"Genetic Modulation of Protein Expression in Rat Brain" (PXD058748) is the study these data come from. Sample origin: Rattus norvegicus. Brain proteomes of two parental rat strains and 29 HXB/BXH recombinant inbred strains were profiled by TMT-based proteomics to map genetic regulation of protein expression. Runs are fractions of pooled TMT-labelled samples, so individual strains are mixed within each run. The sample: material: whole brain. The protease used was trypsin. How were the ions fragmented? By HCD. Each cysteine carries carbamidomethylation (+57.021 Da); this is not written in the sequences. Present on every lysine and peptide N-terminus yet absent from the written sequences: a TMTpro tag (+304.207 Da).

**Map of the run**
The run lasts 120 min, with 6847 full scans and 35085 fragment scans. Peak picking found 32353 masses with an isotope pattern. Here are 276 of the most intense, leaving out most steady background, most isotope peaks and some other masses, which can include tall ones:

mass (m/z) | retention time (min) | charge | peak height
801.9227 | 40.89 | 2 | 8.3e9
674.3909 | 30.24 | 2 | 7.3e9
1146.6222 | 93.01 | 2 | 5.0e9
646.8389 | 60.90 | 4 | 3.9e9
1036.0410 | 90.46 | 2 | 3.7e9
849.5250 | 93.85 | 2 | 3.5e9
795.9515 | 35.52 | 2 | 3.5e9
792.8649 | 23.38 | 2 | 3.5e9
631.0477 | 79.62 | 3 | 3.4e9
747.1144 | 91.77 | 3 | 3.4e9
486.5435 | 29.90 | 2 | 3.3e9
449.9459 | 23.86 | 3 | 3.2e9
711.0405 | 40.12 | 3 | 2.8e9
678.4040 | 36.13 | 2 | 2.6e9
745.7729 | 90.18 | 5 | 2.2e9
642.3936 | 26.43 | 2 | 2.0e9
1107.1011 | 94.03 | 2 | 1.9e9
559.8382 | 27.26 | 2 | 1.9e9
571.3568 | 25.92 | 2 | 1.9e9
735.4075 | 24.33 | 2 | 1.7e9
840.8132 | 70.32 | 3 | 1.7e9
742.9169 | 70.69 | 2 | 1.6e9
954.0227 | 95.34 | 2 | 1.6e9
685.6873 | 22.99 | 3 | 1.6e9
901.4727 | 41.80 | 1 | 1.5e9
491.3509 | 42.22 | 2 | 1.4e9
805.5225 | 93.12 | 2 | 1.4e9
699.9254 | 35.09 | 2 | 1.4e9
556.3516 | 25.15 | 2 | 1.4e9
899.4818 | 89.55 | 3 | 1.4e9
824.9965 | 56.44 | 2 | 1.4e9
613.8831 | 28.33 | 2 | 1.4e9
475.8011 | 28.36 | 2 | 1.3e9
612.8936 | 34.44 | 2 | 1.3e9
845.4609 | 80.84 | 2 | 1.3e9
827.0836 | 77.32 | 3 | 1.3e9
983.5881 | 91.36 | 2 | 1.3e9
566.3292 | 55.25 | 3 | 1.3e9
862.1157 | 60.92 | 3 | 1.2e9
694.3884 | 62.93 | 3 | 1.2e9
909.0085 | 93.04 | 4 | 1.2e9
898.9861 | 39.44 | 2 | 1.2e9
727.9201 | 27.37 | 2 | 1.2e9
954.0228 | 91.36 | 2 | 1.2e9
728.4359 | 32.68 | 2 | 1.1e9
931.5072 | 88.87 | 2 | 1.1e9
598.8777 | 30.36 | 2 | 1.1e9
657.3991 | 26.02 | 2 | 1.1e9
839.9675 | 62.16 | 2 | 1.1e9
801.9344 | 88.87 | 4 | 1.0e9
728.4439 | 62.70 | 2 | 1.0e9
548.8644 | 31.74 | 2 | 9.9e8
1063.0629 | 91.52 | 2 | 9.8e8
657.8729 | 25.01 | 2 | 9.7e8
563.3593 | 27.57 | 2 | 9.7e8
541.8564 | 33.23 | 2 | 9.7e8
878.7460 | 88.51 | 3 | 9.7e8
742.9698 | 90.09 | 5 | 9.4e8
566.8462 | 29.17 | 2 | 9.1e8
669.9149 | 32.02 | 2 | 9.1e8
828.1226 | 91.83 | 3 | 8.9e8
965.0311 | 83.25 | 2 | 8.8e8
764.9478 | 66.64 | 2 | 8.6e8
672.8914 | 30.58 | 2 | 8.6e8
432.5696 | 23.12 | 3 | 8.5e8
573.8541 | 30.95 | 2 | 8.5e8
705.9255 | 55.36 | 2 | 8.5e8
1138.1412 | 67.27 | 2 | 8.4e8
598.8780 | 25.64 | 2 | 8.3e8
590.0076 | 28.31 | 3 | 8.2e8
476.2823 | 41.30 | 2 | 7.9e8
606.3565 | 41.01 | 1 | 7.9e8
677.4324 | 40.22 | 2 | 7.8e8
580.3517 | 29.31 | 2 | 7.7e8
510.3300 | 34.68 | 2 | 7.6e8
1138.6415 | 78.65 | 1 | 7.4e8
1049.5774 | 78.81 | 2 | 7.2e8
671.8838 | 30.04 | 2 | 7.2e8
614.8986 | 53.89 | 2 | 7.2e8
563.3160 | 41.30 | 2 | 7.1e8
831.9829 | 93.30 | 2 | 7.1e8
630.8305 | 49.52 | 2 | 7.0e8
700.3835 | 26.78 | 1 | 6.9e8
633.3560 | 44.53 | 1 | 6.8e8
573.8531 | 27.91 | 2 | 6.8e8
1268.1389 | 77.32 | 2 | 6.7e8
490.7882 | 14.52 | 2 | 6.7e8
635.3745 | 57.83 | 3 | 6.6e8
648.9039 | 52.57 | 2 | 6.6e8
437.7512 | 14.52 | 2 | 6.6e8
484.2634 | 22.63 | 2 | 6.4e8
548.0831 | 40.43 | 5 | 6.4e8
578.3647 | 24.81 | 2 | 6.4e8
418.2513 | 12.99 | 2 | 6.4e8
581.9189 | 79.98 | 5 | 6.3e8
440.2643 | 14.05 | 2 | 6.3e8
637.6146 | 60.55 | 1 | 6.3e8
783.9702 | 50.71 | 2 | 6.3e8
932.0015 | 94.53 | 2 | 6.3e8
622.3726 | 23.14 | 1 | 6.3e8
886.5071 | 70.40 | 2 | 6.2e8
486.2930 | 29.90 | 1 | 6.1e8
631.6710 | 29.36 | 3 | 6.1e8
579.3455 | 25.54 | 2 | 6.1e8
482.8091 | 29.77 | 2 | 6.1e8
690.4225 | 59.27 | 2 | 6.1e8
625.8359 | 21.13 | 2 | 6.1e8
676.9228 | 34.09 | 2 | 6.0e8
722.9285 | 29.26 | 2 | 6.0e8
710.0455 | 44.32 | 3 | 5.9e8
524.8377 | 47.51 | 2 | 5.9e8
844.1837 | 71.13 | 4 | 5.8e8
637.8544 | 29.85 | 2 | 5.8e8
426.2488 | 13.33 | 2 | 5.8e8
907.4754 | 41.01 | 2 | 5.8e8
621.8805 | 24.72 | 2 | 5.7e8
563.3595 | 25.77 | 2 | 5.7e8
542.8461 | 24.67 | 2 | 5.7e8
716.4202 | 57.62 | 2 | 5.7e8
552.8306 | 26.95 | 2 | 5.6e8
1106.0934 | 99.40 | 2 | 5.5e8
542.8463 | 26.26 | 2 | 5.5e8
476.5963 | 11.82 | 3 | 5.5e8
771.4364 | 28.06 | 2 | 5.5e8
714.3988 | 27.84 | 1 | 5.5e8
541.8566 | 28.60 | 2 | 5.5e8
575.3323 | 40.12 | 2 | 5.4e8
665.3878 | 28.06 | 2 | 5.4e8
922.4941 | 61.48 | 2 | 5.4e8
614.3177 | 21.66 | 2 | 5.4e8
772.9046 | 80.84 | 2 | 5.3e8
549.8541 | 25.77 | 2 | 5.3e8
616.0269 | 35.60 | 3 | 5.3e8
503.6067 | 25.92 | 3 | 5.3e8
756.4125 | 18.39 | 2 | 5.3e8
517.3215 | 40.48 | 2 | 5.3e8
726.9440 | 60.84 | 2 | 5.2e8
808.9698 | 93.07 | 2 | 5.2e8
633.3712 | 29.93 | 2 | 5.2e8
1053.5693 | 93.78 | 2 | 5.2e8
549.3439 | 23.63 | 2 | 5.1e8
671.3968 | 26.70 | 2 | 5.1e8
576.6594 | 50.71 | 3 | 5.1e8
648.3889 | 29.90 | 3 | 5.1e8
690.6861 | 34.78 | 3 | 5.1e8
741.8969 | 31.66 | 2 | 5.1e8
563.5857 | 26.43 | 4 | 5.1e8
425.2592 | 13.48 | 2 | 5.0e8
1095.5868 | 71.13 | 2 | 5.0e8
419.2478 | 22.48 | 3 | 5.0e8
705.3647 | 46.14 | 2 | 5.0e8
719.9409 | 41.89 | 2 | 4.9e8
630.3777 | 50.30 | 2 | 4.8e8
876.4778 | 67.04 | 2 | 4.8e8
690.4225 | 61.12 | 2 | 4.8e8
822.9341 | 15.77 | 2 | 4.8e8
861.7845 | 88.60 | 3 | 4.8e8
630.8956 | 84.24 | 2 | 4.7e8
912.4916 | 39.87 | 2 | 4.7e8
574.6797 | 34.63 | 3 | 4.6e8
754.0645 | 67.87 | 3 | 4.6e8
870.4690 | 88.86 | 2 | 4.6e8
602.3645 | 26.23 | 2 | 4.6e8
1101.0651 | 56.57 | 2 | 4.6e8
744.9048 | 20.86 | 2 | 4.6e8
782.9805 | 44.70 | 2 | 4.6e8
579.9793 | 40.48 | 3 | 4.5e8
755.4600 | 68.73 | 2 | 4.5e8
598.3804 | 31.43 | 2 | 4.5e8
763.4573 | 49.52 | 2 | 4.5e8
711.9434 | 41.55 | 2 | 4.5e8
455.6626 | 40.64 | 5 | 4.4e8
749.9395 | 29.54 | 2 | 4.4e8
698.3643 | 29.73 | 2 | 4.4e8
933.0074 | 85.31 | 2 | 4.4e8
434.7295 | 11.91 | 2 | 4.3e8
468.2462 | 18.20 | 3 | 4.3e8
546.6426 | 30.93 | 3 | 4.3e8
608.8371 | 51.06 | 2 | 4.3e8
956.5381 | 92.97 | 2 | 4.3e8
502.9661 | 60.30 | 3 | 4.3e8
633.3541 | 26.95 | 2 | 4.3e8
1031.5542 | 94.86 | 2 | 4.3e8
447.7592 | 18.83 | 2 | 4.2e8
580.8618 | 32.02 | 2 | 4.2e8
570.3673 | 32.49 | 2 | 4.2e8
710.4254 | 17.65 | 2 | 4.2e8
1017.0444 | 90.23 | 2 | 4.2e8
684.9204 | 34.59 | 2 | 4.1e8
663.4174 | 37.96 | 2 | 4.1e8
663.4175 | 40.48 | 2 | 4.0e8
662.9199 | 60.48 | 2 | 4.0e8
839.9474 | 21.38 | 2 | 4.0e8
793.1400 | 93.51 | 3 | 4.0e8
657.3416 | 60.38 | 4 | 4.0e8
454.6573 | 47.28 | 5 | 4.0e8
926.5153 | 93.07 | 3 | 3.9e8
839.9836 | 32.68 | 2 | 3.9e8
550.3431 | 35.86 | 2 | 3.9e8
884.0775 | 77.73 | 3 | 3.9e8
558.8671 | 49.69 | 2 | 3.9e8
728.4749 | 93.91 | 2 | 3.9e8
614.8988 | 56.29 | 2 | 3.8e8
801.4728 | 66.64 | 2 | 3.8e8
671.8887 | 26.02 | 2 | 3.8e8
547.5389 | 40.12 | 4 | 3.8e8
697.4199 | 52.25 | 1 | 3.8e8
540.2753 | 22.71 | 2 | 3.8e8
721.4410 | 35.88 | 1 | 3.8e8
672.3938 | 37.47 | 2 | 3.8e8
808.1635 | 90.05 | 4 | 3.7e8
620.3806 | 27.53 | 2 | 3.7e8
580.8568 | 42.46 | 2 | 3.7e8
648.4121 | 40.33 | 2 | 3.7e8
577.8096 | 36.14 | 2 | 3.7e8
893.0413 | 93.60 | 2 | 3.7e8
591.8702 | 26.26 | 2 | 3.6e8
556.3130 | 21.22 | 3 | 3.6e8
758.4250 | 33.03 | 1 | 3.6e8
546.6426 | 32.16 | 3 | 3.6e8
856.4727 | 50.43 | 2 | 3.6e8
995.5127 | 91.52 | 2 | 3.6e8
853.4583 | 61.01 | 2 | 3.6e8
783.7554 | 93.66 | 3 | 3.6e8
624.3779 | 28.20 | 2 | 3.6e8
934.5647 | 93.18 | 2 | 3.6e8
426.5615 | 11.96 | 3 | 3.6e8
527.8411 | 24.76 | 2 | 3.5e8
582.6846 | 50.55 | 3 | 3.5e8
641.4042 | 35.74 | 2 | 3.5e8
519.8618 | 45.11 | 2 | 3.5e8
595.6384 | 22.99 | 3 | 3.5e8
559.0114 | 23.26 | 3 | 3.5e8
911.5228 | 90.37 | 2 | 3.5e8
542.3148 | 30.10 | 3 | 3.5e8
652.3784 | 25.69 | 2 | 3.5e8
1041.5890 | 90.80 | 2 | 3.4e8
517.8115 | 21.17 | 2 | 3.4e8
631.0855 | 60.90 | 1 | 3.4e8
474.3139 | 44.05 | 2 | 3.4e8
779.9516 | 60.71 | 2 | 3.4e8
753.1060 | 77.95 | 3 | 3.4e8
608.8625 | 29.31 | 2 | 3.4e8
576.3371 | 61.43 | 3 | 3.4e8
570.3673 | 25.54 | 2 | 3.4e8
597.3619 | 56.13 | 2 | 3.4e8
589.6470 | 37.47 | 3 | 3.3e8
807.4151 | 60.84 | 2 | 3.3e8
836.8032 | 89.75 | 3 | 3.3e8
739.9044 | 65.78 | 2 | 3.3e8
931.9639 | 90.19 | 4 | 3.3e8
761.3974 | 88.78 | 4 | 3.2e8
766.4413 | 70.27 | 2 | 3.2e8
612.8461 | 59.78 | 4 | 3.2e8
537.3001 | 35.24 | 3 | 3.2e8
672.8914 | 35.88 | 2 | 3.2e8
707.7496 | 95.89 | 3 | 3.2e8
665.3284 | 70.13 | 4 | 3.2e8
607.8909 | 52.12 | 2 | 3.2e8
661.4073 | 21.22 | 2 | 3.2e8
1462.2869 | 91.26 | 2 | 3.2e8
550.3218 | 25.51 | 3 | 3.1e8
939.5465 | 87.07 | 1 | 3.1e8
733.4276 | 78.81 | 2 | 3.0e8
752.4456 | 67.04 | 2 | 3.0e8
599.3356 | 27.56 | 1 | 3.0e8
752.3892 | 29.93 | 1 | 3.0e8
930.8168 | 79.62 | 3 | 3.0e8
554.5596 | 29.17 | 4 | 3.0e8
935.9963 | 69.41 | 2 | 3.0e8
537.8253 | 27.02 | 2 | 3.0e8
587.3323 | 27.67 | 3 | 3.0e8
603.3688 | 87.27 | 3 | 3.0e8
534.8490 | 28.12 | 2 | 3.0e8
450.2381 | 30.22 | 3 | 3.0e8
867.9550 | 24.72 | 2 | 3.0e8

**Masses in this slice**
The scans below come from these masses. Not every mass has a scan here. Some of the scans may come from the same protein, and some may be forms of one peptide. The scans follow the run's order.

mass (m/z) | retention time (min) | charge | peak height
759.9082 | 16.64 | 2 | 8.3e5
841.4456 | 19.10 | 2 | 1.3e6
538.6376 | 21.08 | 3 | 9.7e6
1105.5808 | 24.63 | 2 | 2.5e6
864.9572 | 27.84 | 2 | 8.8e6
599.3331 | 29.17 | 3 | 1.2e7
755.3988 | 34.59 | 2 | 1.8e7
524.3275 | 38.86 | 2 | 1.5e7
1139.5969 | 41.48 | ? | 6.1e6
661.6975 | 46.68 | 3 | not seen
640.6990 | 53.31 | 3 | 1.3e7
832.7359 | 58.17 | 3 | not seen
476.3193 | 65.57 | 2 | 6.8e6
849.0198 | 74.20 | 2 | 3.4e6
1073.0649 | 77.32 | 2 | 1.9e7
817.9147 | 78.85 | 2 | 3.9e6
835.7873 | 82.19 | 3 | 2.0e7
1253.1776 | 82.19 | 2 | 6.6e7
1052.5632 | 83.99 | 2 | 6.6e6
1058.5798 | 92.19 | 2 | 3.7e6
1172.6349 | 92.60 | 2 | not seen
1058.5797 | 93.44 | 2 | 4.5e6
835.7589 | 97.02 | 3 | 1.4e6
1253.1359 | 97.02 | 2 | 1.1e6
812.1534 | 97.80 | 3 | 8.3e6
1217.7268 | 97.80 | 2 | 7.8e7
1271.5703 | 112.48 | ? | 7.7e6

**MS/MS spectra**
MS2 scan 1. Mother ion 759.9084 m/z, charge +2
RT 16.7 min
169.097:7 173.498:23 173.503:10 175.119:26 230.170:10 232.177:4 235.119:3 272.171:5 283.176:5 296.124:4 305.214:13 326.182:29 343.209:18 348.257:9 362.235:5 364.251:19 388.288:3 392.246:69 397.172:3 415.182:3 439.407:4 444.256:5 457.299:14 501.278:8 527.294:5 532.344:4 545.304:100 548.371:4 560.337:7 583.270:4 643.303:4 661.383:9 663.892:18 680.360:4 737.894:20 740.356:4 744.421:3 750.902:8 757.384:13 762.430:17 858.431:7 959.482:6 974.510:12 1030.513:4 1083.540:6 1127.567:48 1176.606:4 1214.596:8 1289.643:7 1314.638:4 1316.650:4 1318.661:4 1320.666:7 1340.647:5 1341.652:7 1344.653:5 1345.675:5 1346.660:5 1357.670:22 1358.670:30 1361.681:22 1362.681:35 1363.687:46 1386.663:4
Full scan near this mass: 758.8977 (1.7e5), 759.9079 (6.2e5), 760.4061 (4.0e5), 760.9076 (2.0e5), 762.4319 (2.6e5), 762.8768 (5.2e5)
Putative peptide: SPATTPDTTPAR
P(correct): 99%
Protein: Ankyrin 3 (Ank3, A0ABK0M8U1)
Explained peaks:
int PA 169.097
y(1) 175.119
whole tag 305.214
y(3)-NH3 326.182
y(3) 343.209
a(1) 364.251
b(1) 392.246
int TTPD 415.182
y(4) 444.256
y(5)-H2O 527.294
a(3) 532.344
y(5) 545.304
b(3) 560.337
int PATTPD 583.270
y(6)-NH3 643.303
b(4) 661.383
y(7)-NH3 740.356
b(5)-H2O 744.421
p-H2O^2 750.902
y(7) 757.384
b(5) 762.430
y(8) 858.431
y(9) 959.482
b(7) 974.510
y(10) 1030.513
y(11) 1127.567
b(9) 1176.606

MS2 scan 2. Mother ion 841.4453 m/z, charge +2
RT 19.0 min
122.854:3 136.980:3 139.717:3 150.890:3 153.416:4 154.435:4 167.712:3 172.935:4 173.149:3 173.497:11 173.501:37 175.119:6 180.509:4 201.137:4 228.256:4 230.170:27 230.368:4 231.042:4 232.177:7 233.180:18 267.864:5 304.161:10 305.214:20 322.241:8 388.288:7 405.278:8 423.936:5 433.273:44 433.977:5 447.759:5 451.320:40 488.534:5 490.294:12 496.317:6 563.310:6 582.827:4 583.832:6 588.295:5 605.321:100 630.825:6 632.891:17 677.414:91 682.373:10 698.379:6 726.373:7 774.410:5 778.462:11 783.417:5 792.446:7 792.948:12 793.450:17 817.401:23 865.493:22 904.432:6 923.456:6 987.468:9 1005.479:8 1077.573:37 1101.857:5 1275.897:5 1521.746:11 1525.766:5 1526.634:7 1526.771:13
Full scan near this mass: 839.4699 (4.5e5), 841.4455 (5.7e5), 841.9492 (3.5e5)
Putative peptide: QGDPDSTPEK
P(correct): 99%
Protein: DnaJ homolog subfamily C member 12 (Dnajc12, Q925T0)
Explained peaks:
whole tag 305.214
a(1) 405.278
b(1) 433.273
y(1) 451.320
b(2) 490.294
b(3)-NH3 588.295
b(3) 605.321
y(3) 677.414
y(4) 778.462
b(5) 817.401
y(5) 865.493
b(6) 904.432
b(7)-H2O 987.468
b(7) 1005.479
y(7) 1077.573

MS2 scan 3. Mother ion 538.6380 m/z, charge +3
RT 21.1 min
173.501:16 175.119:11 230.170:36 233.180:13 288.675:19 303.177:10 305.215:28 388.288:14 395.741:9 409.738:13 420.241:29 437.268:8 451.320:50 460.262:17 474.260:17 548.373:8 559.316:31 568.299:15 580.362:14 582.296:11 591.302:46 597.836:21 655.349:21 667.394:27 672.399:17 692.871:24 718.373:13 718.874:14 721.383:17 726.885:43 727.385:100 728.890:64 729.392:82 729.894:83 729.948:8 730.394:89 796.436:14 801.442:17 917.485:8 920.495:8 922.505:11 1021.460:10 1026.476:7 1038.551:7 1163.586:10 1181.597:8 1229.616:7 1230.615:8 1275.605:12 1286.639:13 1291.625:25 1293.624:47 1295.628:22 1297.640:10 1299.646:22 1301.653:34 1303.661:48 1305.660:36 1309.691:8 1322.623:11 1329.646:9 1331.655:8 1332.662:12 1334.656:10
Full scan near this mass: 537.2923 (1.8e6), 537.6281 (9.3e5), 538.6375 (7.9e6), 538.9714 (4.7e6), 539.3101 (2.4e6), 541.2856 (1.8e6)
Putative peptide: DRLEESEK
P(correct): 99%
Protein: Kinesin family member 13B (Kif13b, A0ABK0LK29)
Explained peaks:
b(2)^2 288.675
whole tag 305.215
b(4)^2 409.738
b(1) 420.241
y(1) 451.320
b(5)^2 474.260
b(2)-NH3 559.316
y(2) 580.362
b(7)^2 582.296
y(7)^2 597.836
y(3) 667.394
b(3)-NH3 672.399
y(4) 796.436
b(4)-NH3 801.442
b(7) 1163.586

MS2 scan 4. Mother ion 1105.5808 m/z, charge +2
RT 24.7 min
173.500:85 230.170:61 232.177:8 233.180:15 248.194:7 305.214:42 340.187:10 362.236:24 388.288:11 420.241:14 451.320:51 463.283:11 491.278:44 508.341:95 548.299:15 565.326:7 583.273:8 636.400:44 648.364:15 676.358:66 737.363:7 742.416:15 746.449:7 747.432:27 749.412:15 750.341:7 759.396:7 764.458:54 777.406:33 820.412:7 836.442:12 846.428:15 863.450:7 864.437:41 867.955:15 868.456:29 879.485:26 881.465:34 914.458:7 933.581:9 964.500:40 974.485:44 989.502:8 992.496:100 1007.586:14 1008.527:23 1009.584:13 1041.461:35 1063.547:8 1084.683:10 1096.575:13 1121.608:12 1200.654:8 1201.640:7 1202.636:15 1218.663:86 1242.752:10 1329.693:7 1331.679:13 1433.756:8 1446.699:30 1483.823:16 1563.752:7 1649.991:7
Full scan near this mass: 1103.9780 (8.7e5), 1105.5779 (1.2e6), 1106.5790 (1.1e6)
Putative peptide: GEGQTSQPLEDQQGK
P(correct): 99%
Protein: Pleckstrin homology domain-containing family M member 2 (Plekhm2, D4A932)
Explained peaks:
whole tag 305.214
int PLE 340.187
b(1) 362.236
y(1) 451.320
a(2) 463.283
b(2) 491.278
y(2) 508.341
b(3) 548.299
int PLEDQ 583.273
y(3) 636.400
a(4) 648.364
b(4) 676.358
y(4)-H2O 746.449
y(4)-NH3 747.432
a(5) 749.412
b(5)-H2O 759.396
y(4) 764.458
b(5) 777.406
a(6) 836.442
b(6)-H2O 846.428
b(6) 864.437
y(5) 879.485
a(7) 964.500
b(7)-H2O 974.485
b(7) 992.496
y(6) 1008.527
p-H2O^2 1096.575
y(7) 1121.608
y(8)-H2O 1200.654
y(8)-NH3 1201.640
b(9) 1202.636
y(8) 1218.663
y(9)-NH3 1329.693
b(10) 1331.679
y(10) 1433.756
b(11) 1446.699

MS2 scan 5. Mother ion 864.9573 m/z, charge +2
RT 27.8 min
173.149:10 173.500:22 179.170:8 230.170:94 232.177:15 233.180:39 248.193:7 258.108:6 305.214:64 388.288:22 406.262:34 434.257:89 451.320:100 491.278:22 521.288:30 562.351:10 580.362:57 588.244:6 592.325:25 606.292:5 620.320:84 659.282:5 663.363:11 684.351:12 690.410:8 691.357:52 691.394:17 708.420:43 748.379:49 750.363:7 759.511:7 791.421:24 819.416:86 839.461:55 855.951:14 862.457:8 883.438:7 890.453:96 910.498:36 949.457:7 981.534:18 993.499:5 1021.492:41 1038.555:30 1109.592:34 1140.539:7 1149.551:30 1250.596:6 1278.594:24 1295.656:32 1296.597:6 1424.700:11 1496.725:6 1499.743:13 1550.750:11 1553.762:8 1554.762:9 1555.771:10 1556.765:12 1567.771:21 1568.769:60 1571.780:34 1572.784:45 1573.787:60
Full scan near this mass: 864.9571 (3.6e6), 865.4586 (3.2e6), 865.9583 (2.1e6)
Putative peptide: EGEAGAAMQEK
P(correct): 99%
Protein: RCG19966 (Tspyl4, F7EPM0)
Explained peaks:
int QE 258.108
whole tag 305.214
a(1) 406.262
b(1) 434.257
y(1) 451.320
b(2) 491.278
y(2)-H2O 562.351
y(2) 580.362
a(3) 592.325
b(3) 620.320
a(4) 663.363
y(3)-H2O 690.410
b(4) 691.357
y(3)-NH3 691.394
y(3) 708.420
b(5) 748.379
a(6) 791.421
b(6) 819.416
y(4) 839.461
p-H2O^2 855.951
a(7) 862.457
b(7) 890.453
y(5) 910.498
y(6) 981.534
a(8) 993.499
b(8) 1021.492
y(7) 1038.555
y(8) 1109.592
b(9) 1149.551
a(10) 1250.596
b(10) 1278.594
y(10) 1295.656

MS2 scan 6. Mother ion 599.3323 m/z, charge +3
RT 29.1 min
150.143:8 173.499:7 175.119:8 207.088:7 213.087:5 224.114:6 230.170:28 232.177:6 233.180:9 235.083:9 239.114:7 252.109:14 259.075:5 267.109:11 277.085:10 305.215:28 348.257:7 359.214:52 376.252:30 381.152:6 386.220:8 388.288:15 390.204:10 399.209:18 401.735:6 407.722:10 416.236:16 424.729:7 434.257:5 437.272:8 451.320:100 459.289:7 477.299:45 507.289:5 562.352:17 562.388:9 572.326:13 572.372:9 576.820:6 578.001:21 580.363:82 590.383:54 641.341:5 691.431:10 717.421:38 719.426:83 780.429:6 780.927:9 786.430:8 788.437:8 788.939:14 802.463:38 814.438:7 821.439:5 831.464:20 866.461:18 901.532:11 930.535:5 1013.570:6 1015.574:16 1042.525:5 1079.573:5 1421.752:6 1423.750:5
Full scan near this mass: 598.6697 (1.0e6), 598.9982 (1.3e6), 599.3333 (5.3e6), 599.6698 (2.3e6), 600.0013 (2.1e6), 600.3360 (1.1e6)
Putative peptide: ATLEM(+15.99)VNHEK
P(correct): 99%
Protein: Neurofilament medium polypeptide (Nefm, P12839)
Explained peaks:
int NH-CO 224.114
int HE-CO 239.114
int NH 252.109
int EM(+15.99)-H2O 259.075
int HE 267.109
int EM(+15.99) 277.085
whole tag 305.215
a(1) 348.257
y(3)^2 359.214
b(1) 376.252
int NHE 381.152
y(4)-NH3^2 407.722
y(4)^2 416.236
y(1) 451.320
b(2)-H2O 459.289
b(2) 477.299
y(2)-H2O 562.352
a(3) 562.388
b(3)-H2O 572.372
p-CH4SO^3 578.001
y(2) 580.363
b(3) 590.383
a(4) 691.431
y(3) 717.421
b(4) 719.426
b(5)-CH4SO 802.463
y(4)-NH3 814.438
y(4) 831.464
b(5) 866.461
b(6)-CH4SO 901.532
y(5) 930.535
y(6)-CH4SO 1013.570
b(7)-CH4SO 1015.574
b(7) 1079.573

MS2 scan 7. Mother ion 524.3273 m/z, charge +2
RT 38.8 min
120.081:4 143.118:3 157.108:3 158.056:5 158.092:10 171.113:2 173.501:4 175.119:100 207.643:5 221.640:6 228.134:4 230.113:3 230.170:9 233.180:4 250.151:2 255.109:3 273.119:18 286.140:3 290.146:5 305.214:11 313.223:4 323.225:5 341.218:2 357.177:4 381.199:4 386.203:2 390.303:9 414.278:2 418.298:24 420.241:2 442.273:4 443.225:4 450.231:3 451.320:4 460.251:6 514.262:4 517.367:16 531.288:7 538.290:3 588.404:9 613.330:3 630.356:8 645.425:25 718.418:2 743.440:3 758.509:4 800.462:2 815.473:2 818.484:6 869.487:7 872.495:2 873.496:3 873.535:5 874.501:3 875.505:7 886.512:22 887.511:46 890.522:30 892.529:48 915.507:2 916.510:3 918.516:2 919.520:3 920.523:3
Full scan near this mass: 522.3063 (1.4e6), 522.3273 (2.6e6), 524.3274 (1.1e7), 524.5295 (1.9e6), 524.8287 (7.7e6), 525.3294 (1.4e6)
Putative peptide: ILGGIDR
P(correct): 55%
Protein: Syntaxin binding protein 4 (Stxbp4, A0ABK0LQX1), if the peptide is right
Explained peaks:
int LG-CO 143.118
y(1)-H2O 157.108
y(1)-NH3 158.092
int LG 171.113
y(1) 175.119
int LGG 228.134
y(2)-NH3 273.119
int GID 286.140
y(2) 290.146
whole tag 305.214
int LGGI 341.218
y(3)-NH3 386.203
a(1) 390.303
b(1) 418.298
y(4)-NH3 443.225
y(4) 460.251
b(3) 588.404
y(6)-NH3 613.330
y(6) 630.356
b(4) 645.425
b(5) 758.509
b(6) 873.535

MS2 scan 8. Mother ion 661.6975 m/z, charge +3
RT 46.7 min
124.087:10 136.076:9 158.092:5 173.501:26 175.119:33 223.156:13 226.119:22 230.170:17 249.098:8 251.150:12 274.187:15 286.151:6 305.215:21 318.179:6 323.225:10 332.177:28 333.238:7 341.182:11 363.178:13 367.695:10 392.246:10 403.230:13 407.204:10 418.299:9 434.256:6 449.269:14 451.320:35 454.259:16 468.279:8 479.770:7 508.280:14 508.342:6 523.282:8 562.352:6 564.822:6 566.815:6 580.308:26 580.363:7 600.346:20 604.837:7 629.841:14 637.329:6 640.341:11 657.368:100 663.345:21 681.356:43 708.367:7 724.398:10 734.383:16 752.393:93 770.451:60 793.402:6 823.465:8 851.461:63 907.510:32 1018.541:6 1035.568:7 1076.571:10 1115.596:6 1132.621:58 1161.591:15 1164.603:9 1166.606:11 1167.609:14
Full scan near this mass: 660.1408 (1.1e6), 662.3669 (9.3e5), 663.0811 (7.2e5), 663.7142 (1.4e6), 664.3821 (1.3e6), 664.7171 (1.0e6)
Putative peptide: SGMTAVPQHLGPSLQR
P(correct): 99%
Protein: Plakophilin 4 (Pkp4, F1M2K6)
Explained peaks:
y(1)-NH3 158.092
y(1) 175.119
int HL-CO 223.156
int PQ 226.119
int HL 251.150
y(2)-NH3 286.151
whole tag 305.215
int PQH 363.178
b(1) 392.246
b(2) 449.269
y(8)^2 454.259
y(10)^2 566.815
b(3) 580.308
y(5) 600.346
y(6)-NH3 640.341
y(6) 657.368
b(4)-H2O 663.345
b(4) 681.356
a(5) 724.398
b(5)-H2O 734.383
b(5) 752.393
y(7) 770.451
a(6) 823.465
b(6) 851.461
y(8) 907.510
y(9)-NH3 1018.541
y(9) 1035.568
b(8) 1076.571
y(10)-NH3 1115.596
y(10) 1132.621

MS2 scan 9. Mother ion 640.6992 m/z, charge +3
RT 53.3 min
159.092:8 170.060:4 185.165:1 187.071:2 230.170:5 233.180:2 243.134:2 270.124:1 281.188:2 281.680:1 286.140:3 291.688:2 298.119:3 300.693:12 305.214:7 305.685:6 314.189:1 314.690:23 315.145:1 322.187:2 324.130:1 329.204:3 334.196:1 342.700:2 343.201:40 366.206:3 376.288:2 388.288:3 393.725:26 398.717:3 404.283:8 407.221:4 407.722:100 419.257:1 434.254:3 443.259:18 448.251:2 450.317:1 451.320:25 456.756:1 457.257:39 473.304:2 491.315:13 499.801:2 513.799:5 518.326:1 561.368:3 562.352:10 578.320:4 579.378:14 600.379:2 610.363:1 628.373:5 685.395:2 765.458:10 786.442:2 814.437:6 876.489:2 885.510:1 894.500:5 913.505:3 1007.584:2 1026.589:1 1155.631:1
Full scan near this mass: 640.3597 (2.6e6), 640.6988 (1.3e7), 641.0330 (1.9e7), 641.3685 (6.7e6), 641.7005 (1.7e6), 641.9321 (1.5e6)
Putative peptide: VSHGEVLEWQK
P(correct): 99%
Protein: Arsenite-resistance protein 2 (Srrt, A0A8I6AM26)
Explained peaks:
Imm-W 159.092
int GE 187.071
int LE 243.134
y(2)-NH3^2 281.680
int GEV 286.140
whole tag 305.214
b(3)-H2O^2 305.685
b(3)^2 314.690
int WQ 315.145
int HGE 324.130
b(4)-H2O^2 334.196
b(4)^2 343.201
a(1) 376.288
b(5)-H2O^2 398.717
b(1) 404.283
b(5)^2 407.722
b(6)-H2O^2 448.251
y(1) 451.320
b(6)^2 457.257
b(2)-H2O 473.304
b(2) 491.315
b(7)^2 513.799
y(2)-H2O 561.368
y(2)-NH3 562.352
b(8)^2 578.320
y(2) 579.378
a(3) 600.379
b(3)-H2O 610.363
b(3) 628.373
b(4) 685.395
y(3) 765.458
a(5) 786.442
b(5) 814.437
y(4)-H2O 876.489
a(6) 885.510
y(4) 894.500
b(6) 913.505
y(5) 1007.584
b(7) 1026.589
b(8) 1155.631

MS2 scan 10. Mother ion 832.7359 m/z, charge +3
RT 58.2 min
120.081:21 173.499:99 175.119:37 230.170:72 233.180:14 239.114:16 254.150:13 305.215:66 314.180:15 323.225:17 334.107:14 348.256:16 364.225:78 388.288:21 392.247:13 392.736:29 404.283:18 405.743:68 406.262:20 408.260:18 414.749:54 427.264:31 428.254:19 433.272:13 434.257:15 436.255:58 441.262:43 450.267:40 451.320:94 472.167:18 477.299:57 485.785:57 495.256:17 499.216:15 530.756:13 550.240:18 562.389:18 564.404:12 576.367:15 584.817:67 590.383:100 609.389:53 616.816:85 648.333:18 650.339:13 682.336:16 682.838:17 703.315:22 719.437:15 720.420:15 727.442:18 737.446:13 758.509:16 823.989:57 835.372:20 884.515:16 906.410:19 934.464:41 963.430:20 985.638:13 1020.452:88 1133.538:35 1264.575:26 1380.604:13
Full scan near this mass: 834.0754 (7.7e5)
Putative peptide: TAIHTAAM(+15.99)DMLGGAGVESQCR
P(correct): 99%
Protein: Hydroxysteroid dehydrogenase-like protein 2 (Hsdl2, Q4V8F9)
Explained peaks:
y(1) 175.119
int HT 239.114
whole tag 305.215
int AM(+15.99)D 334.107
b(4)^2 364.225
b(5)-H2O^2 405.743
b(1) 406.262
b(5)^2 414.749
b(6)-H2O^2 441.262
b(6)^2 450.267
b(2) 477.299
b(7)^2 485.785
y(4) 550.240
a(3) 562.389
b(3) 590.383
b(9)^2 616.816
b(10)^2 682.336
b(10)^2 13C 682.838
b(4) 727.442
y(7) 835.372
y(8) 906.410
y(9) 963.430
y(10) 1020.452
y(11) 1133.538
y(12) 1264.575

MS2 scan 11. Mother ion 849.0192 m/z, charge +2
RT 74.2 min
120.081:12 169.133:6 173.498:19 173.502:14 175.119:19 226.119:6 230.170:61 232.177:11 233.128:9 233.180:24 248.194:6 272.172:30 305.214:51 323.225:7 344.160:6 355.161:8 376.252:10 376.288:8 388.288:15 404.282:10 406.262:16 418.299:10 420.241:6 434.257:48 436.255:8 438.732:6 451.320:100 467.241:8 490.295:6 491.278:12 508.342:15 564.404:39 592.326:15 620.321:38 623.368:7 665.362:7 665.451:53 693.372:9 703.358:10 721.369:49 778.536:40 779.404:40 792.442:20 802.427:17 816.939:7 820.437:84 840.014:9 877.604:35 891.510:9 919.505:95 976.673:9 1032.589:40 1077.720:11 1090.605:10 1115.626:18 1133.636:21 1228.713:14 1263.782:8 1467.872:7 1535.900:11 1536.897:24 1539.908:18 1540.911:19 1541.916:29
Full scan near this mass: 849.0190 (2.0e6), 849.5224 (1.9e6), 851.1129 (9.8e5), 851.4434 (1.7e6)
Putative peptide: EGETVVLTLK
P(correct): 99%
Protein: U4/U6.U5 tri-snRNP-associated protein 1 (Sart1, Q5XIW8)
Explained peaks:
whole tag 305.214
a(1) 406.262
b(1) 434.257
y(1) 451.320
b(2) 491.278
y(2) 564.404
a(3) 592.326
b(3) 620.321
y(3) 665.451
a(4) 693.372
b(4)-H2O 703.358
b(4) 721.369
y(4) 778.536
a(5) 792.442
b(5)-H2O 802.427
b(5) 820.437
p-H2O^2 840.014
y(5) 877.604
a(6) 891.510
b(6) 919.505
y(6) 976.673
b(7) 1032.589
y(7) 1077.720
b(8)-H2O 1115.626
b(8) 1133.636
b(9)-H2O 1228.713
y(9) 1263.782

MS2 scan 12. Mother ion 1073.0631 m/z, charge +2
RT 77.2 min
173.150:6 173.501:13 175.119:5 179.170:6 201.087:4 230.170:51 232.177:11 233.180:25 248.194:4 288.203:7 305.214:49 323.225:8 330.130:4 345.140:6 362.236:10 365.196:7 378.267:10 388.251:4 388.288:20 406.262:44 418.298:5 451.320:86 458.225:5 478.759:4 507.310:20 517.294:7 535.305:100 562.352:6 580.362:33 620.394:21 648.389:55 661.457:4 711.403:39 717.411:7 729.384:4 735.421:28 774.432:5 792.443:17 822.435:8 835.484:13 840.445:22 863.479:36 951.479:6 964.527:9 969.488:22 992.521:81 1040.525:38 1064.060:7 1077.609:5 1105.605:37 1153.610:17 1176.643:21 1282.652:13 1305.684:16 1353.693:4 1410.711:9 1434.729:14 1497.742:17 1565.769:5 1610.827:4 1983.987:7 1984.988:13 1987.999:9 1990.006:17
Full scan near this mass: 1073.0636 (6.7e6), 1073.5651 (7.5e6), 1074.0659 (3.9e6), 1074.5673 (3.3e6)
Putative peptide: TEISGAEIAEEMEK
P(correct): 99%
Protein: ArfGAP with SH3 domain, ankyrin repeat and PH domain 2 (Asap2, A0A8I5ZL33)
Explained peaks:
int AE 201.087
whole tag 305.214
int AEE 330.130
int SGAE 345.140
a(1) 378.267
b(1) 406.262
y(1) 451.320
a(2) 507.310
b(2)-H2O 517.294
b(2) 535.305
y(2)-H2O 562.352
y(2) 580.362
a(3) 620.394
b(3) 648.389
y(3) 711.403
b(4)-H2O 717.411
b(4) 735.421
b(5)-H2O 774.432
b(5) 792.443
y(4)-H2O 822.435
a(6) 835.484
y(4) 840.445
b(6) 863.479
y(5)-H2O 951.479
a(7) 964.527
y(5) 969.488
b(7) 992.521
y(6) 1040.525
p-H2O^2 1064.060
a(8) 1077.609
b(8) 1105.605
y(7) 1153.610
b(9) 1176.643
y(8) 1282.652
b(10) 1305.684
y(9) 1353.693
y(10) 1410.711
b(11) 1434.729
y(11) 1497.742
b(12) 1565.769
y(12) 1610.827

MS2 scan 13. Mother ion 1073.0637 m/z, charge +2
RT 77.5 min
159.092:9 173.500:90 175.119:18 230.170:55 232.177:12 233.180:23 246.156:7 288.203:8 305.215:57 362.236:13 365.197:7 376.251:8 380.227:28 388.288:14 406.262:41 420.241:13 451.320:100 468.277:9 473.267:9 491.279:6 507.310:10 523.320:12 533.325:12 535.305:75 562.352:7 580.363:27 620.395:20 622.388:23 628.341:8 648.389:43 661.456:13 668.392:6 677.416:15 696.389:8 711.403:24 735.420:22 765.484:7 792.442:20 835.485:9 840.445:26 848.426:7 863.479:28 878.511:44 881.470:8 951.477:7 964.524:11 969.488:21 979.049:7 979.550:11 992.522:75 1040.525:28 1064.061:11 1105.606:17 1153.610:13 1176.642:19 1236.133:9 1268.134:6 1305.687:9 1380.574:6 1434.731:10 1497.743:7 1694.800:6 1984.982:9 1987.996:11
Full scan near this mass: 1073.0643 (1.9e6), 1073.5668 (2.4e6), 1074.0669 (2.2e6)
The same precursor as scan 12 and at about the same time. The peaks in common include scan 12's y(1), y(2), y(3), y(4), y(5), y(6), y(7) and y(11).
Putative peptide: TEISGAEIAEEMEK
P(correct): 99%
Protein: ArfGAP with SH3 domain, ankyrin repeat and PH domain 2 (Asap2, A0A8I5ZL33)
Explained peaks:
whole tag 305.215
b(1) 406.262
y(1) 451.320
a(2) 507.310
b(2) 535.305
y(2)-H2O 562.352
y(2) 580.363
a(3) 620.395
b(3) 648.389
y(3) 711.403
b(4) 735.420
b(5) 792.442
a(6) 835.485
y(4) 840.445
b(6) 863.479
y(5)-H2O 951.477
a(7) 964.524
y(5) 969.488
b(7) 992.522
y(6) 1040.525
p-H2O^2 1064.061
b(8) 1105.606
y(7) 1153.610
b(9) 1176.642
b(10) 1305.687
b(11) 1434.731
y(11) 1497.743
b(13) 1694.800

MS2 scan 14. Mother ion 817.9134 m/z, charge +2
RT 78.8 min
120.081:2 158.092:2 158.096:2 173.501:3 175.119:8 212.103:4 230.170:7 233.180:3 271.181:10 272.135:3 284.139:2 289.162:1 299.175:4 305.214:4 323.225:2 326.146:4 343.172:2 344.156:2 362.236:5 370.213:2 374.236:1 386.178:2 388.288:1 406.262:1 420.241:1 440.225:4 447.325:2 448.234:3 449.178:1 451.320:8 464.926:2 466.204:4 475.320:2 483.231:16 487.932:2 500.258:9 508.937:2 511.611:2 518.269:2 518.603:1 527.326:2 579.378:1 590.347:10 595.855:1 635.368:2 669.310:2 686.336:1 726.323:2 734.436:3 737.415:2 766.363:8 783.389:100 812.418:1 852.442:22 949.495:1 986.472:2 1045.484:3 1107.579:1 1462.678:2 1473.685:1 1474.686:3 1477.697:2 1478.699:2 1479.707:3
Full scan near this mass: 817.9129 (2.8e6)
Putative peptide: GLDFDPWPNNR
P(correct): 99%
Protein: Ankyrin 3 (Ank3, A0ABK0M8U1)
Explained peaks:
Imm-F 120.081
y(1)-NH3 158.092
y(1) 175.119
int PN 212.103
y(2)-NH3 272.135
int PW 284.139
y(2) 289.162
whole tag 305.214
int PNN 326.146
b(1) 362.236
y(3)-NH3 386.178
a(2) 447.325
b(2) 475.320
y(4)-NH3 483.231
y(4) 500.258
b(3) 590.347
y(5)-NH3 669.310
y(5) 686.336
b(4) 737.415
y(6)-NH3 766.363
y(6) 783.389
b(5) 852.442
b(6) 949.495
y(8) 1045.484

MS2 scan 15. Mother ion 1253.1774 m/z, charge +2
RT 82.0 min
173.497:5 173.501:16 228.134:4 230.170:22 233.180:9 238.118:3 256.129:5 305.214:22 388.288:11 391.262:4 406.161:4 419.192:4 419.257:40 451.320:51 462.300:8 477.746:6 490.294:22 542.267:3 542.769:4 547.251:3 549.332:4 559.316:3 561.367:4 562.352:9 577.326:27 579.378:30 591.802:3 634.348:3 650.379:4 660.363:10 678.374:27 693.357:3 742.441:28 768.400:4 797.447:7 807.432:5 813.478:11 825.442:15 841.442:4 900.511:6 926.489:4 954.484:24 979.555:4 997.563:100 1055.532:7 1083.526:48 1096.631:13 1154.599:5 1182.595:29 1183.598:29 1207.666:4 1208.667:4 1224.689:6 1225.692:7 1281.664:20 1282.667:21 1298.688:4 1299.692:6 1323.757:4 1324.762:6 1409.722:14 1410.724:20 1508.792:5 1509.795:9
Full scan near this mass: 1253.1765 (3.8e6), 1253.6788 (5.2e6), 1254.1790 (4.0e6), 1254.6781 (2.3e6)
Putative peptide: NASTFEEVVQVPSAYQK
P(correct): 99%
Protein: Src substrate cortactin (Cttn, Q66HL2)
Explained peaks:
int VQ 228.134
int PSA-H2O 238.118
int PSA 256.129
whole tag 305.214
a(1) 391.262
int FEE 406.161
int PSAY 419.192
b(1) 419.257
y(1) 451.320
a(2) 462.300
b(2) 490.294
int PSAYQ 547.251
a(3) 549.332
b(3)-H2O 559.316
y(2)-H2O 561.367
y(2)-NH3 562.352
b(3) 577.326
y(2) 579.378
a(4) 650.379
b(4)-H2O 660.363
b(4) 678.374
y(3) 742.441
a(5) 797.447
b(5)-H2O 807.432
y(4) 813.478
b(5) 825.442
y(5) 900.511
a(6) 926.489
b(6) 954.484
y(6)-H2O 979.555
y(6) 997.563
a(7) 1055.532
b(7) 1083.526
y(7) 1096.631
a(8) 1154.599
b(8) 1182.595
b(8) 13C 1183.598
y(8)-NH3 1207.666
y(8)-NH3 13C 1208.667
y(8) 1224.689
y(8) 13C 1225.692
b(9) 1281.664
b(9) 13C 1282.667
y(9) 1323.757
y(9) 13C 1324.762
b(10) 1409.722
b(10) 13C 1410.724
b(11) 1508.792
b(11) 13C 1509.795

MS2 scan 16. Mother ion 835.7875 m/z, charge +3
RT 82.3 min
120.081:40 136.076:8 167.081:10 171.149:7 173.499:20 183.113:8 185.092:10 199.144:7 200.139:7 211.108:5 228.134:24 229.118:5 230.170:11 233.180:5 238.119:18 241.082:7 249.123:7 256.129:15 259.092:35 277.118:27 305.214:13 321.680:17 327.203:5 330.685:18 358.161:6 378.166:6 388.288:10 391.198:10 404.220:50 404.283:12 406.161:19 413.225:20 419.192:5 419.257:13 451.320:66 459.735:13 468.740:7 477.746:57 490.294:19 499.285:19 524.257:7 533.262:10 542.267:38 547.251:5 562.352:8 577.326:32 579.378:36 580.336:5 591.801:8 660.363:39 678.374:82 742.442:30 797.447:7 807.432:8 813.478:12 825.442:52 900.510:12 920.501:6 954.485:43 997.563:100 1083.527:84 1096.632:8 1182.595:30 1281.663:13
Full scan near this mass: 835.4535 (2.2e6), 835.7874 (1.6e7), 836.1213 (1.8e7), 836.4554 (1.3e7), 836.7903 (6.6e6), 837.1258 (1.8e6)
The same neutral mass as scan 15, at another charge and at about the same time. Recurring here: scan 15's b(9), y(1), y(2), y(3), y(4), y(5), y(6) and y(7).
Putative peptide: NASTFEEVVQVPSAYQK
P(correct): 99%
Protein: Src substrate cortactin (Cttn, Q66HL2)
Explained peaks:
Imm-F 120.081
Imm-Y 136.076
int PS-H2O 167.081
int VV-CO 171.149
int PS 185.092
int VV 199.144
int VQ-CO 200.139
int EV-H2O 211.108
int VQ 228.134
int EV 229.118
int PSA-H2O 238.119
int EE-H2O 241.082
int TF 249.123
int PSA 256.129
int EE 259.092
int FE 277.118
whole tag 305.214
int VVQ 327.203
int EEV 358.161
int TFE 378.166
int FEE 406.161
int PSAY 419.192
b(1) 419.257
y(1) 451.320
b(2) 490.294
y(6)^2 499.285
int PSAYQ 547.251
y(2)-NH3 562.352
b(3) 577.326
y(2) 579.378
b(4)-H2O 660.363
b(4) 678.374
y(3) 742.442
a(5) 797.447
b(5)-H2O 807.432
y(4) 813.478
b(5) 825.442
y(5) 900.510
b(6) 954.485
y(6) 997.563
b(7) 1083.527
y(7) 1096.632
b(8) 1182.595
b(9) 1281.663

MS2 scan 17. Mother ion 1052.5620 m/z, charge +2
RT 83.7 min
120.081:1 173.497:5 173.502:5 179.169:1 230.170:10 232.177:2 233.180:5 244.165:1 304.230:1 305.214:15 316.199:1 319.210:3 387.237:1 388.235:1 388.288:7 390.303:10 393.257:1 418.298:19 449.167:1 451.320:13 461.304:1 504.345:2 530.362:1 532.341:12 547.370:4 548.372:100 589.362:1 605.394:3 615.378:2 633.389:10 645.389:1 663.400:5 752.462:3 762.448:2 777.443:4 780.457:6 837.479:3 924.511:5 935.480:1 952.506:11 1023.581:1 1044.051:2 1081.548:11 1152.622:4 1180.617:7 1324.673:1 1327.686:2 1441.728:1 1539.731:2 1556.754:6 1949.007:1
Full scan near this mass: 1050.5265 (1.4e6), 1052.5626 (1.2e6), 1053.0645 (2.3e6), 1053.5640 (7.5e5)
Putative peptide: LNTFGDEVFNDPK
P(correct): 99%
Protein: Laminin subunit gamma-1 (Lamc1, F1MAA7)
Explained peaks:
Imm-F 120.081
whole tag 305.214
a(1) 390.303
b(1) 418.298
int FGDE 449.167
y(1) 451.320
a(2) 504.345
y(2)-H2O 530.362
b(2) 532.341
y(2) 548.372
a(3) 605.394
b(3)-H2O 615.378
b(3) 633.389
y(3)-H2O 645.389
y(3) 663.400
a(4) 752.462
b(4)-H2O 762.448
y(4) 777.443
b(4) 780.457
b(5) 837.479
y(5) 924.511
b(6)-NH3 935.480
b(6) 952.506
y(6) 1023.581
p-NH3^2 1044.051
b(7) 1081.548
y(7) 1152.622
b(8) 1180.617
y(9) 1324.673
b(9) 1327.686
b(10) 1441.728
b(11)-NH3 1539.731
b(11) 1556.754

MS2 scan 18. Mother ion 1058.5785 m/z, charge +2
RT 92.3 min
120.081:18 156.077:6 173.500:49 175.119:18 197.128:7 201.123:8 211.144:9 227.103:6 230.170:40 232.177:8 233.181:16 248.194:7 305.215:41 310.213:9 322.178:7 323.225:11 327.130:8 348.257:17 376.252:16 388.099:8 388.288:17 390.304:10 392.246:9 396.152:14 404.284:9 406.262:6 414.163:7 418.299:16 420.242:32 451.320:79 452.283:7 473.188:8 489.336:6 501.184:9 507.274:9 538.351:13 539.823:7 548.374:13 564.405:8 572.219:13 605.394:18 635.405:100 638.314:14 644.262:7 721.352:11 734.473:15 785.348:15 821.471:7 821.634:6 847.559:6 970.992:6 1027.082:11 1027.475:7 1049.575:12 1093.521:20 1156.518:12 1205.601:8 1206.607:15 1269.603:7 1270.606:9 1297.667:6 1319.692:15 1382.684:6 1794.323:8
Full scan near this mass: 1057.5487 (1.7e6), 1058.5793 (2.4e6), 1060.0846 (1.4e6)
Putative peptide: DSMM(+15.99)IEELLVPSK
P(correct): 98%
Protein: Ankyrin 3 (Ank3, A0ABK0M8U1)
Explained peaks:
whole tag 305.215
int LVP 310.213
a(1) 392.246
b(1) 420.242
y(1) 451.320
b(2) 507.274
y(2) 538.351
y(3) 635.405
b(3) 638.314
b(4)-CH4SO 721.352
y(4) 734.473
b(4) 785.348
y(5) 847.559
b(6) 1027.475
p-H2O^2 1049.575
b(7) 1156.518
b(8)-CH4SO 1205.601
b(8) 1269.603
b(8) 13C 1270.606
b(9) 1382.684

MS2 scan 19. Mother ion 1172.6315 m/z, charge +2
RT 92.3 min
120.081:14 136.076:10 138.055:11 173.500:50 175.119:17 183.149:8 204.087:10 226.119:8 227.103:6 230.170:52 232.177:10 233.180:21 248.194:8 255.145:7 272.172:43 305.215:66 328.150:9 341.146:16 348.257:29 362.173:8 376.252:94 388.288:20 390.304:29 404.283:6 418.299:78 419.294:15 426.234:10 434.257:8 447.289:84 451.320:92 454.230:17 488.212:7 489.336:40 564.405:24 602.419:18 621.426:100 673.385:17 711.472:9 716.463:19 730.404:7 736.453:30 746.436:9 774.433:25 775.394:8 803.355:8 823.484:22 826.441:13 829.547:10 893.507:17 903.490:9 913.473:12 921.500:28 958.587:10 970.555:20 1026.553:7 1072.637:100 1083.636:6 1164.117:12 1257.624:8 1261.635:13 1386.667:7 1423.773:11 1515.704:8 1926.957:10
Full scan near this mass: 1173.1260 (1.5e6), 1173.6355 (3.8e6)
Putative peptide: IALNLEECALSPISQEPR
P(correct): 99%
Protein: Opioid growth factor receptor (Ogfr, Q9QXY4)
Explained peaks:
y(1) 175.119
y(2)-NH3 255.145
y(2) 272.172
whole tag 305.215
a(1) 390.304
b(1) 418.299
int PISQ 426.234
b(2) 489.336
b(3) 602.419
b(4) 716.463
y(7) 826.441
b(5) 829.547
y(8) 913.473
b(6) 958.587
y(9) 1026.553
p-NH3^2 1164.117
y(11) 1257.624
y(12) 1386.667
y(13) 1515.704
y(17) 1926.957

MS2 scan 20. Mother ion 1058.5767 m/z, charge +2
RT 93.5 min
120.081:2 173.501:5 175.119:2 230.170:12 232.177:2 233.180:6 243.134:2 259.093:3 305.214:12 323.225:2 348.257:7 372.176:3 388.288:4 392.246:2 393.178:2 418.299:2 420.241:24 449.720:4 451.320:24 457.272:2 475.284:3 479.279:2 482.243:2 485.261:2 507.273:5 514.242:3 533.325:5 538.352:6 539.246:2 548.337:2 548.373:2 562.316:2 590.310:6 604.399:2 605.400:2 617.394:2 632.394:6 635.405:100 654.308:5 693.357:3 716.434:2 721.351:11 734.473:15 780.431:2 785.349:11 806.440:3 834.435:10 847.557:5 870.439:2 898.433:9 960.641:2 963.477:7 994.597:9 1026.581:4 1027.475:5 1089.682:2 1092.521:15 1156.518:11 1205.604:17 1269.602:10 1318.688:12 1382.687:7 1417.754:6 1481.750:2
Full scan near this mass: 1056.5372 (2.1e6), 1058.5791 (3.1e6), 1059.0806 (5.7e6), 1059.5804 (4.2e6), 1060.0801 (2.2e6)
Same precursor as scan 18. A modification may sit on another residue here, which would move the fragments between the two sites. The peaks in common include scan 18's b(7), b(8), b(9), y(1), y(2), y(3), y(4) and y(5).
Putative peptide: DSM(+15.99)MIEELLVPSK
P(correct): 95%
Protein: Ankyrin 3 (Ank3, A0ABK0M8U1)
Explained peaks:
int IE 243.134
int EE 259.093
whole tag 305.214
int IEE 372.176
a(1) 392.246
b(1) 420.241
y(1) 451.320
a(2) 479.279
int IEEL 485.261
b(2) 507.273
y(2) 538.352
b(3)-CH4SO 590.310
y(3)-H2O 617.394
y(3) 635.405
b(3) 654.308
b(4)-CH4SO 721.351
y(4) 734.473
b(4) 785.349
b(5)-CH4SO 834.435
y(5) 847.557
a(5) 870.439
b(5) 898.433
y(6) 960.641
b(6)-CH4SO 963.477
p-CH4SO^2 1026.581
b(6) 1027.475
y(7) 1089.682
b(7)-CH4SO 1092.521
b(7) 1156.518
b(8)-CH4SO 1205.604
b(8) 1269.602
b(9)-CH4SO 1318.688
b(9) 1382.687
b(10)-CH4SO 1417.754
b(10) 1481.750

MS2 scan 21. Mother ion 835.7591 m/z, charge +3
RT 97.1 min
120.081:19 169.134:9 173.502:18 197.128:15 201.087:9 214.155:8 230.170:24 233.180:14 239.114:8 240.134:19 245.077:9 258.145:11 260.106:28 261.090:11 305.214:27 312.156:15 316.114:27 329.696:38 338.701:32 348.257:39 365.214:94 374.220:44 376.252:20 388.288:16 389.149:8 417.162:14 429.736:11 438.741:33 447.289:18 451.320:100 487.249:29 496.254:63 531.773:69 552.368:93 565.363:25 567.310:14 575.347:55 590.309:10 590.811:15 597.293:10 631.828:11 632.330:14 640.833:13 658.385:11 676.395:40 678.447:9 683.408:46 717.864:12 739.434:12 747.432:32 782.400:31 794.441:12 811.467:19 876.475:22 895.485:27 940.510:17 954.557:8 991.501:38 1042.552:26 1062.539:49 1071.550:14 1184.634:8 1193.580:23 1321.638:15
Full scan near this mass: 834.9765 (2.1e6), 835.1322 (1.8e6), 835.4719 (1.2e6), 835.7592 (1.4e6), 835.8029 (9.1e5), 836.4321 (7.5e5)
Putative peptide: AAQTAEDAMQIMEQMTK
P(correct): 99%
Protein: CAP-Gly domain-containing linker protein 1 (Clip1, Q9JK25)
Explained peaks:
int AE 201.087
int ED 245.077
int MQ 260.106
int ME 261.090
whole tag 305.214
int AED 316.114
a(1) 348.257
b(1) 376.252
int MEQ 389.149
int TAED 417.162
b(2) 447.289
y(1) 451.320
y(2) 552.368
b(3) 575.347
b(4)-H2O 658.385
b(4) 676.395
y(3) 683.408
b(5) 747.432
y(4)-NH3 794.441
y(4) 811.467
b(6) 876.475
y(5) 940.510
b(7) 991.501
b(8) 1062.539
y(6) 1071.550
y(7) 1184.634
b(9) 1193.580
b(10) 1321.638

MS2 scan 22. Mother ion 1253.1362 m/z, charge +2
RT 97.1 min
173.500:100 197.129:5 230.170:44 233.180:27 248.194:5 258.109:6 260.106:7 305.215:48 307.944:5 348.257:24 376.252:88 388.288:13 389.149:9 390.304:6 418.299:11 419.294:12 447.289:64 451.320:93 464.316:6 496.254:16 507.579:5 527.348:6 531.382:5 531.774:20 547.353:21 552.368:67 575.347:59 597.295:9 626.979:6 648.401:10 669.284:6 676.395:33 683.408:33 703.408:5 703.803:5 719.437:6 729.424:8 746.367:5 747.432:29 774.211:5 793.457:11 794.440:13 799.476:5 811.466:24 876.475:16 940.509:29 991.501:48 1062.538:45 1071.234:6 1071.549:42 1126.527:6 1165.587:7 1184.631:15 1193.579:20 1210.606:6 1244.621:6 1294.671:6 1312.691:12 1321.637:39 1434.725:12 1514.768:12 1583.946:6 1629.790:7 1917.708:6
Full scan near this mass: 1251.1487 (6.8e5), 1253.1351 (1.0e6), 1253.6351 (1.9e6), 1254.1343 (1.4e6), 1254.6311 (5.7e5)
Same neutral mass as scan 21, in a different charge state and at about the same time. Shared peaks include that scan's b(10), y(1), y(2), y(3), y(4), y(5), y(6) and y(7).
Putative peptide: AAQTAEDAMQIMEQMTK
P(correct): 99%
Protein: CAP-Gly domain-containing linker protein 1 (Clip1, Q9JK25)
Explained peaks:
int EQ 258.109
int MQ 260.106
whole tag 305.215
a(1) 348.257
b(1) 376.252
int MEQ 389.149
a(2) 419.294
b(2) 447.289
y(1) 451.320
a(3) 547.353
y(2) 552.368
b(3) 575.347
a(4) 648.401
b(4) 676.395
y(3) 683.408
a(5) 719.437
b(5)-H2O 729.424
b(5) 747.432
y(4)-H2O 793.457
y(4)-NH3 794.440
y(4) 811.466
b(6) 876.475
y(5) 940.509
b(7) 991.501
b(8) 1062.538
y(6) 1071.549
a(9) 1165.587
y(7) 1184.631
b(9) 1193.579
p-NH3^2 1244.621
y(8)-H2O 1294.671
y(8) 1312.691
b(10) 1321.637
b(11) 1434.725
y(10) 1514.768
y(11) 1629.790

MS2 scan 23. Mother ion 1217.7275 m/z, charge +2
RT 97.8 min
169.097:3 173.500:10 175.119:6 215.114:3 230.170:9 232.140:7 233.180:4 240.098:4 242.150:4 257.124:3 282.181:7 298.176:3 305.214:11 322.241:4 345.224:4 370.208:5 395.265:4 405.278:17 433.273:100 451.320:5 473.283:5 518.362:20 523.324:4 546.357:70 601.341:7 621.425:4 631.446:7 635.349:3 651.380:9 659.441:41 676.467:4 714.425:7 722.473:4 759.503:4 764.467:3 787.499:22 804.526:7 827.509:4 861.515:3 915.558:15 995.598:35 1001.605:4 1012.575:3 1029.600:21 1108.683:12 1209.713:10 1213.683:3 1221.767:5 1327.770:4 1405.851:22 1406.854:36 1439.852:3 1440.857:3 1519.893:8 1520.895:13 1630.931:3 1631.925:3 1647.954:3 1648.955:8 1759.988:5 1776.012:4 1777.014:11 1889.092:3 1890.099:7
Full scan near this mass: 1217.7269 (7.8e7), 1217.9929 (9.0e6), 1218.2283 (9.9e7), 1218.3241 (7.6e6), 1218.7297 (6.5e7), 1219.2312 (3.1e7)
Putative peptide: QIIQQNPSLLPALLQQIGR
P(correct): 99%
Protein: UV excision repair protein RAD23 homolog B (Rad23b, Q4KMA2)
Explained peaks:
int PA 169.097
y(1) 175.119
y(2)-NH3 215.114
y(2) 232.140
int IQ 242.150
int QQ 257.124
int LPA 282.181
int PSL 298.176
whole tag 305.214
y(3) 345.224
int IQQ 370.208
int LLPA 395.265
a(1) 405.278
b(1) 433.273
y(4) 473.283
a(2) 518.362
int PALLQ 523.324
b(2) 546.357
y(5) 601.341
a(3) 631.446
b(3) 659.441
y(6) 714.425
a(4) 759.503
b(4) 787.499
y(7) 827.509
b(5) 915.558
y(9) 995.598
a(6) 1001.605
b(6)-NH3 1012.575
b(6) 1029.600
y(10) 1108.683
b(8) 1213.683
y(11) 1221.767
y(13) 1405.851
y(13) 13C 1406.854
b(10) 1439.852
b(10) 13C 1440.857
y(14) 1519.893
y(14) 13C 1520.895
y(15)-NH3 1630.931
y(15)-NH3 13C 1631.925
y(15) 1647.954
y(16) 1776.012
y(17) 1889.092
Looks chimeric with: QFAPIHAEAPEFIEM(+15.99)SVEQEILVTGIK [z=3] - y(1) 451.320, y(3) 621.425, b(3) 651.380, y(4) 722.473, b(5) 861.515

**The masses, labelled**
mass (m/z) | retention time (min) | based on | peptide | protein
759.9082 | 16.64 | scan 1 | SPATTPDTTPAR | Ank3
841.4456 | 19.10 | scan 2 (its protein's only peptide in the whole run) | QGDPDSTPEK | Dnajc12 (rests on one peptide)
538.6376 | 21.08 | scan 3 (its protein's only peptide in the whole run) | DRLEESEK | Kif13b (rests on one peptide)
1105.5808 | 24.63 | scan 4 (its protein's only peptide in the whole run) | GEGQTSQPLEDQQGK | Plekhm2 (rests on one peptide)
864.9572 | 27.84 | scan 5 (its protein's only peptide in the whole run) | EGEAGAAMQEK | Tspyl4 (rests on one peptide)
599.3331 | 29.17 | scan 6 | ATLEM(+15.99)VNHEK | Nefm
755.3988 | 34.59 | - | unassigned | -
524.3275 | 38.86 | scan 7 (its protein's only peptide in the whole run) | ILGGIDR (uncertain) | Stxbp4, if the peptide is right (rests on one peptide)
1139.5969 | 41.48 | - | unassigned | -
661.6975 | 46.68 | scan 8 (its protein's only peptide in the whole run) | SGMTAVPQHLGPSLQR | Pkp4 (rests on one peptide)
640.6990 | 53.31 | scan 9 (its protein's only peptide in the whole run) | VSHGEVLEWQK | Srrt (rests on one peptide)
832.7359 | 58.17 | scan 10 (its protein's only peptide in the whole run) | TAIHTAAM(+15.99)DMLGGAGVESQCR | Hsdl2 (rests on one peptide)
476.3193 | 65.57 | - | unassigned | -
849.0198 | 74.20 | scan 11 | EGETVVLTLK | Sart1
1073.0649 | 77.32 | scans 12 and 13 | TEISGAEIAEEMEK | Asap2
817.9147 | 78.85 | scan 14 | GLDFDPWPNNR | Ank3
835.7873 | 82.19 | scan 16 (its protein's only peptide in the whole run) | NASTFEEVVQVPSAYQK | Cttn (rests on one peptide)
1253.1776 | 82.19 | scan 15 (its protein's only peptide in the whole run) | NASTFEEVVQVPSAYQK | Cttn (rests on one peptide)
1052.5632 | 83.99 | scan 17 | LNTFGDEVFNDPK | Lamc1
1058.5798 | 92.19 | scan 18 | DSMM(+15.99)IEELLVPSK | Ank3
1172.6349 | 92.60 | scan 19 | IALNLEECALSPISQEPR | Ogfr
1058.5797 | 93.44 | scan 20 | DSM(+15.99)MIEELLVPSK | Ank3
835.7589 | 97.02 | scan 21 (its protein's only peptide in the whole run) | AAQTAEDAMQIMEQMTK | Clip1 (rests on one peptide)
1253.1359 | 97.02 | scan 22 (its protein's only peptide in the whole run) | AAQTAEDAMQIMEQMTK | Clip1 (rests on one peptide)
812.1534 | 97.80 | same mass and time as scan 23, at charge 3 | QIIQQNPSLLPALLQQIGR | Rad23b
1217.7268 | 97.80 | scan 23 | QIIQQNPSLLPALLQQIGR | Rad23b
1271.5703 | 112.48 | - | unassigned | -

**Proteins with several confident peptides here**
- Scans 1, 14, 18 and 20: 3 peptides of Ankyrin 3 (Ank3, A0ABK0M8U1). These scans cover residues 894-906, 3477-3487 and 3513-3524 of its 4292 residues.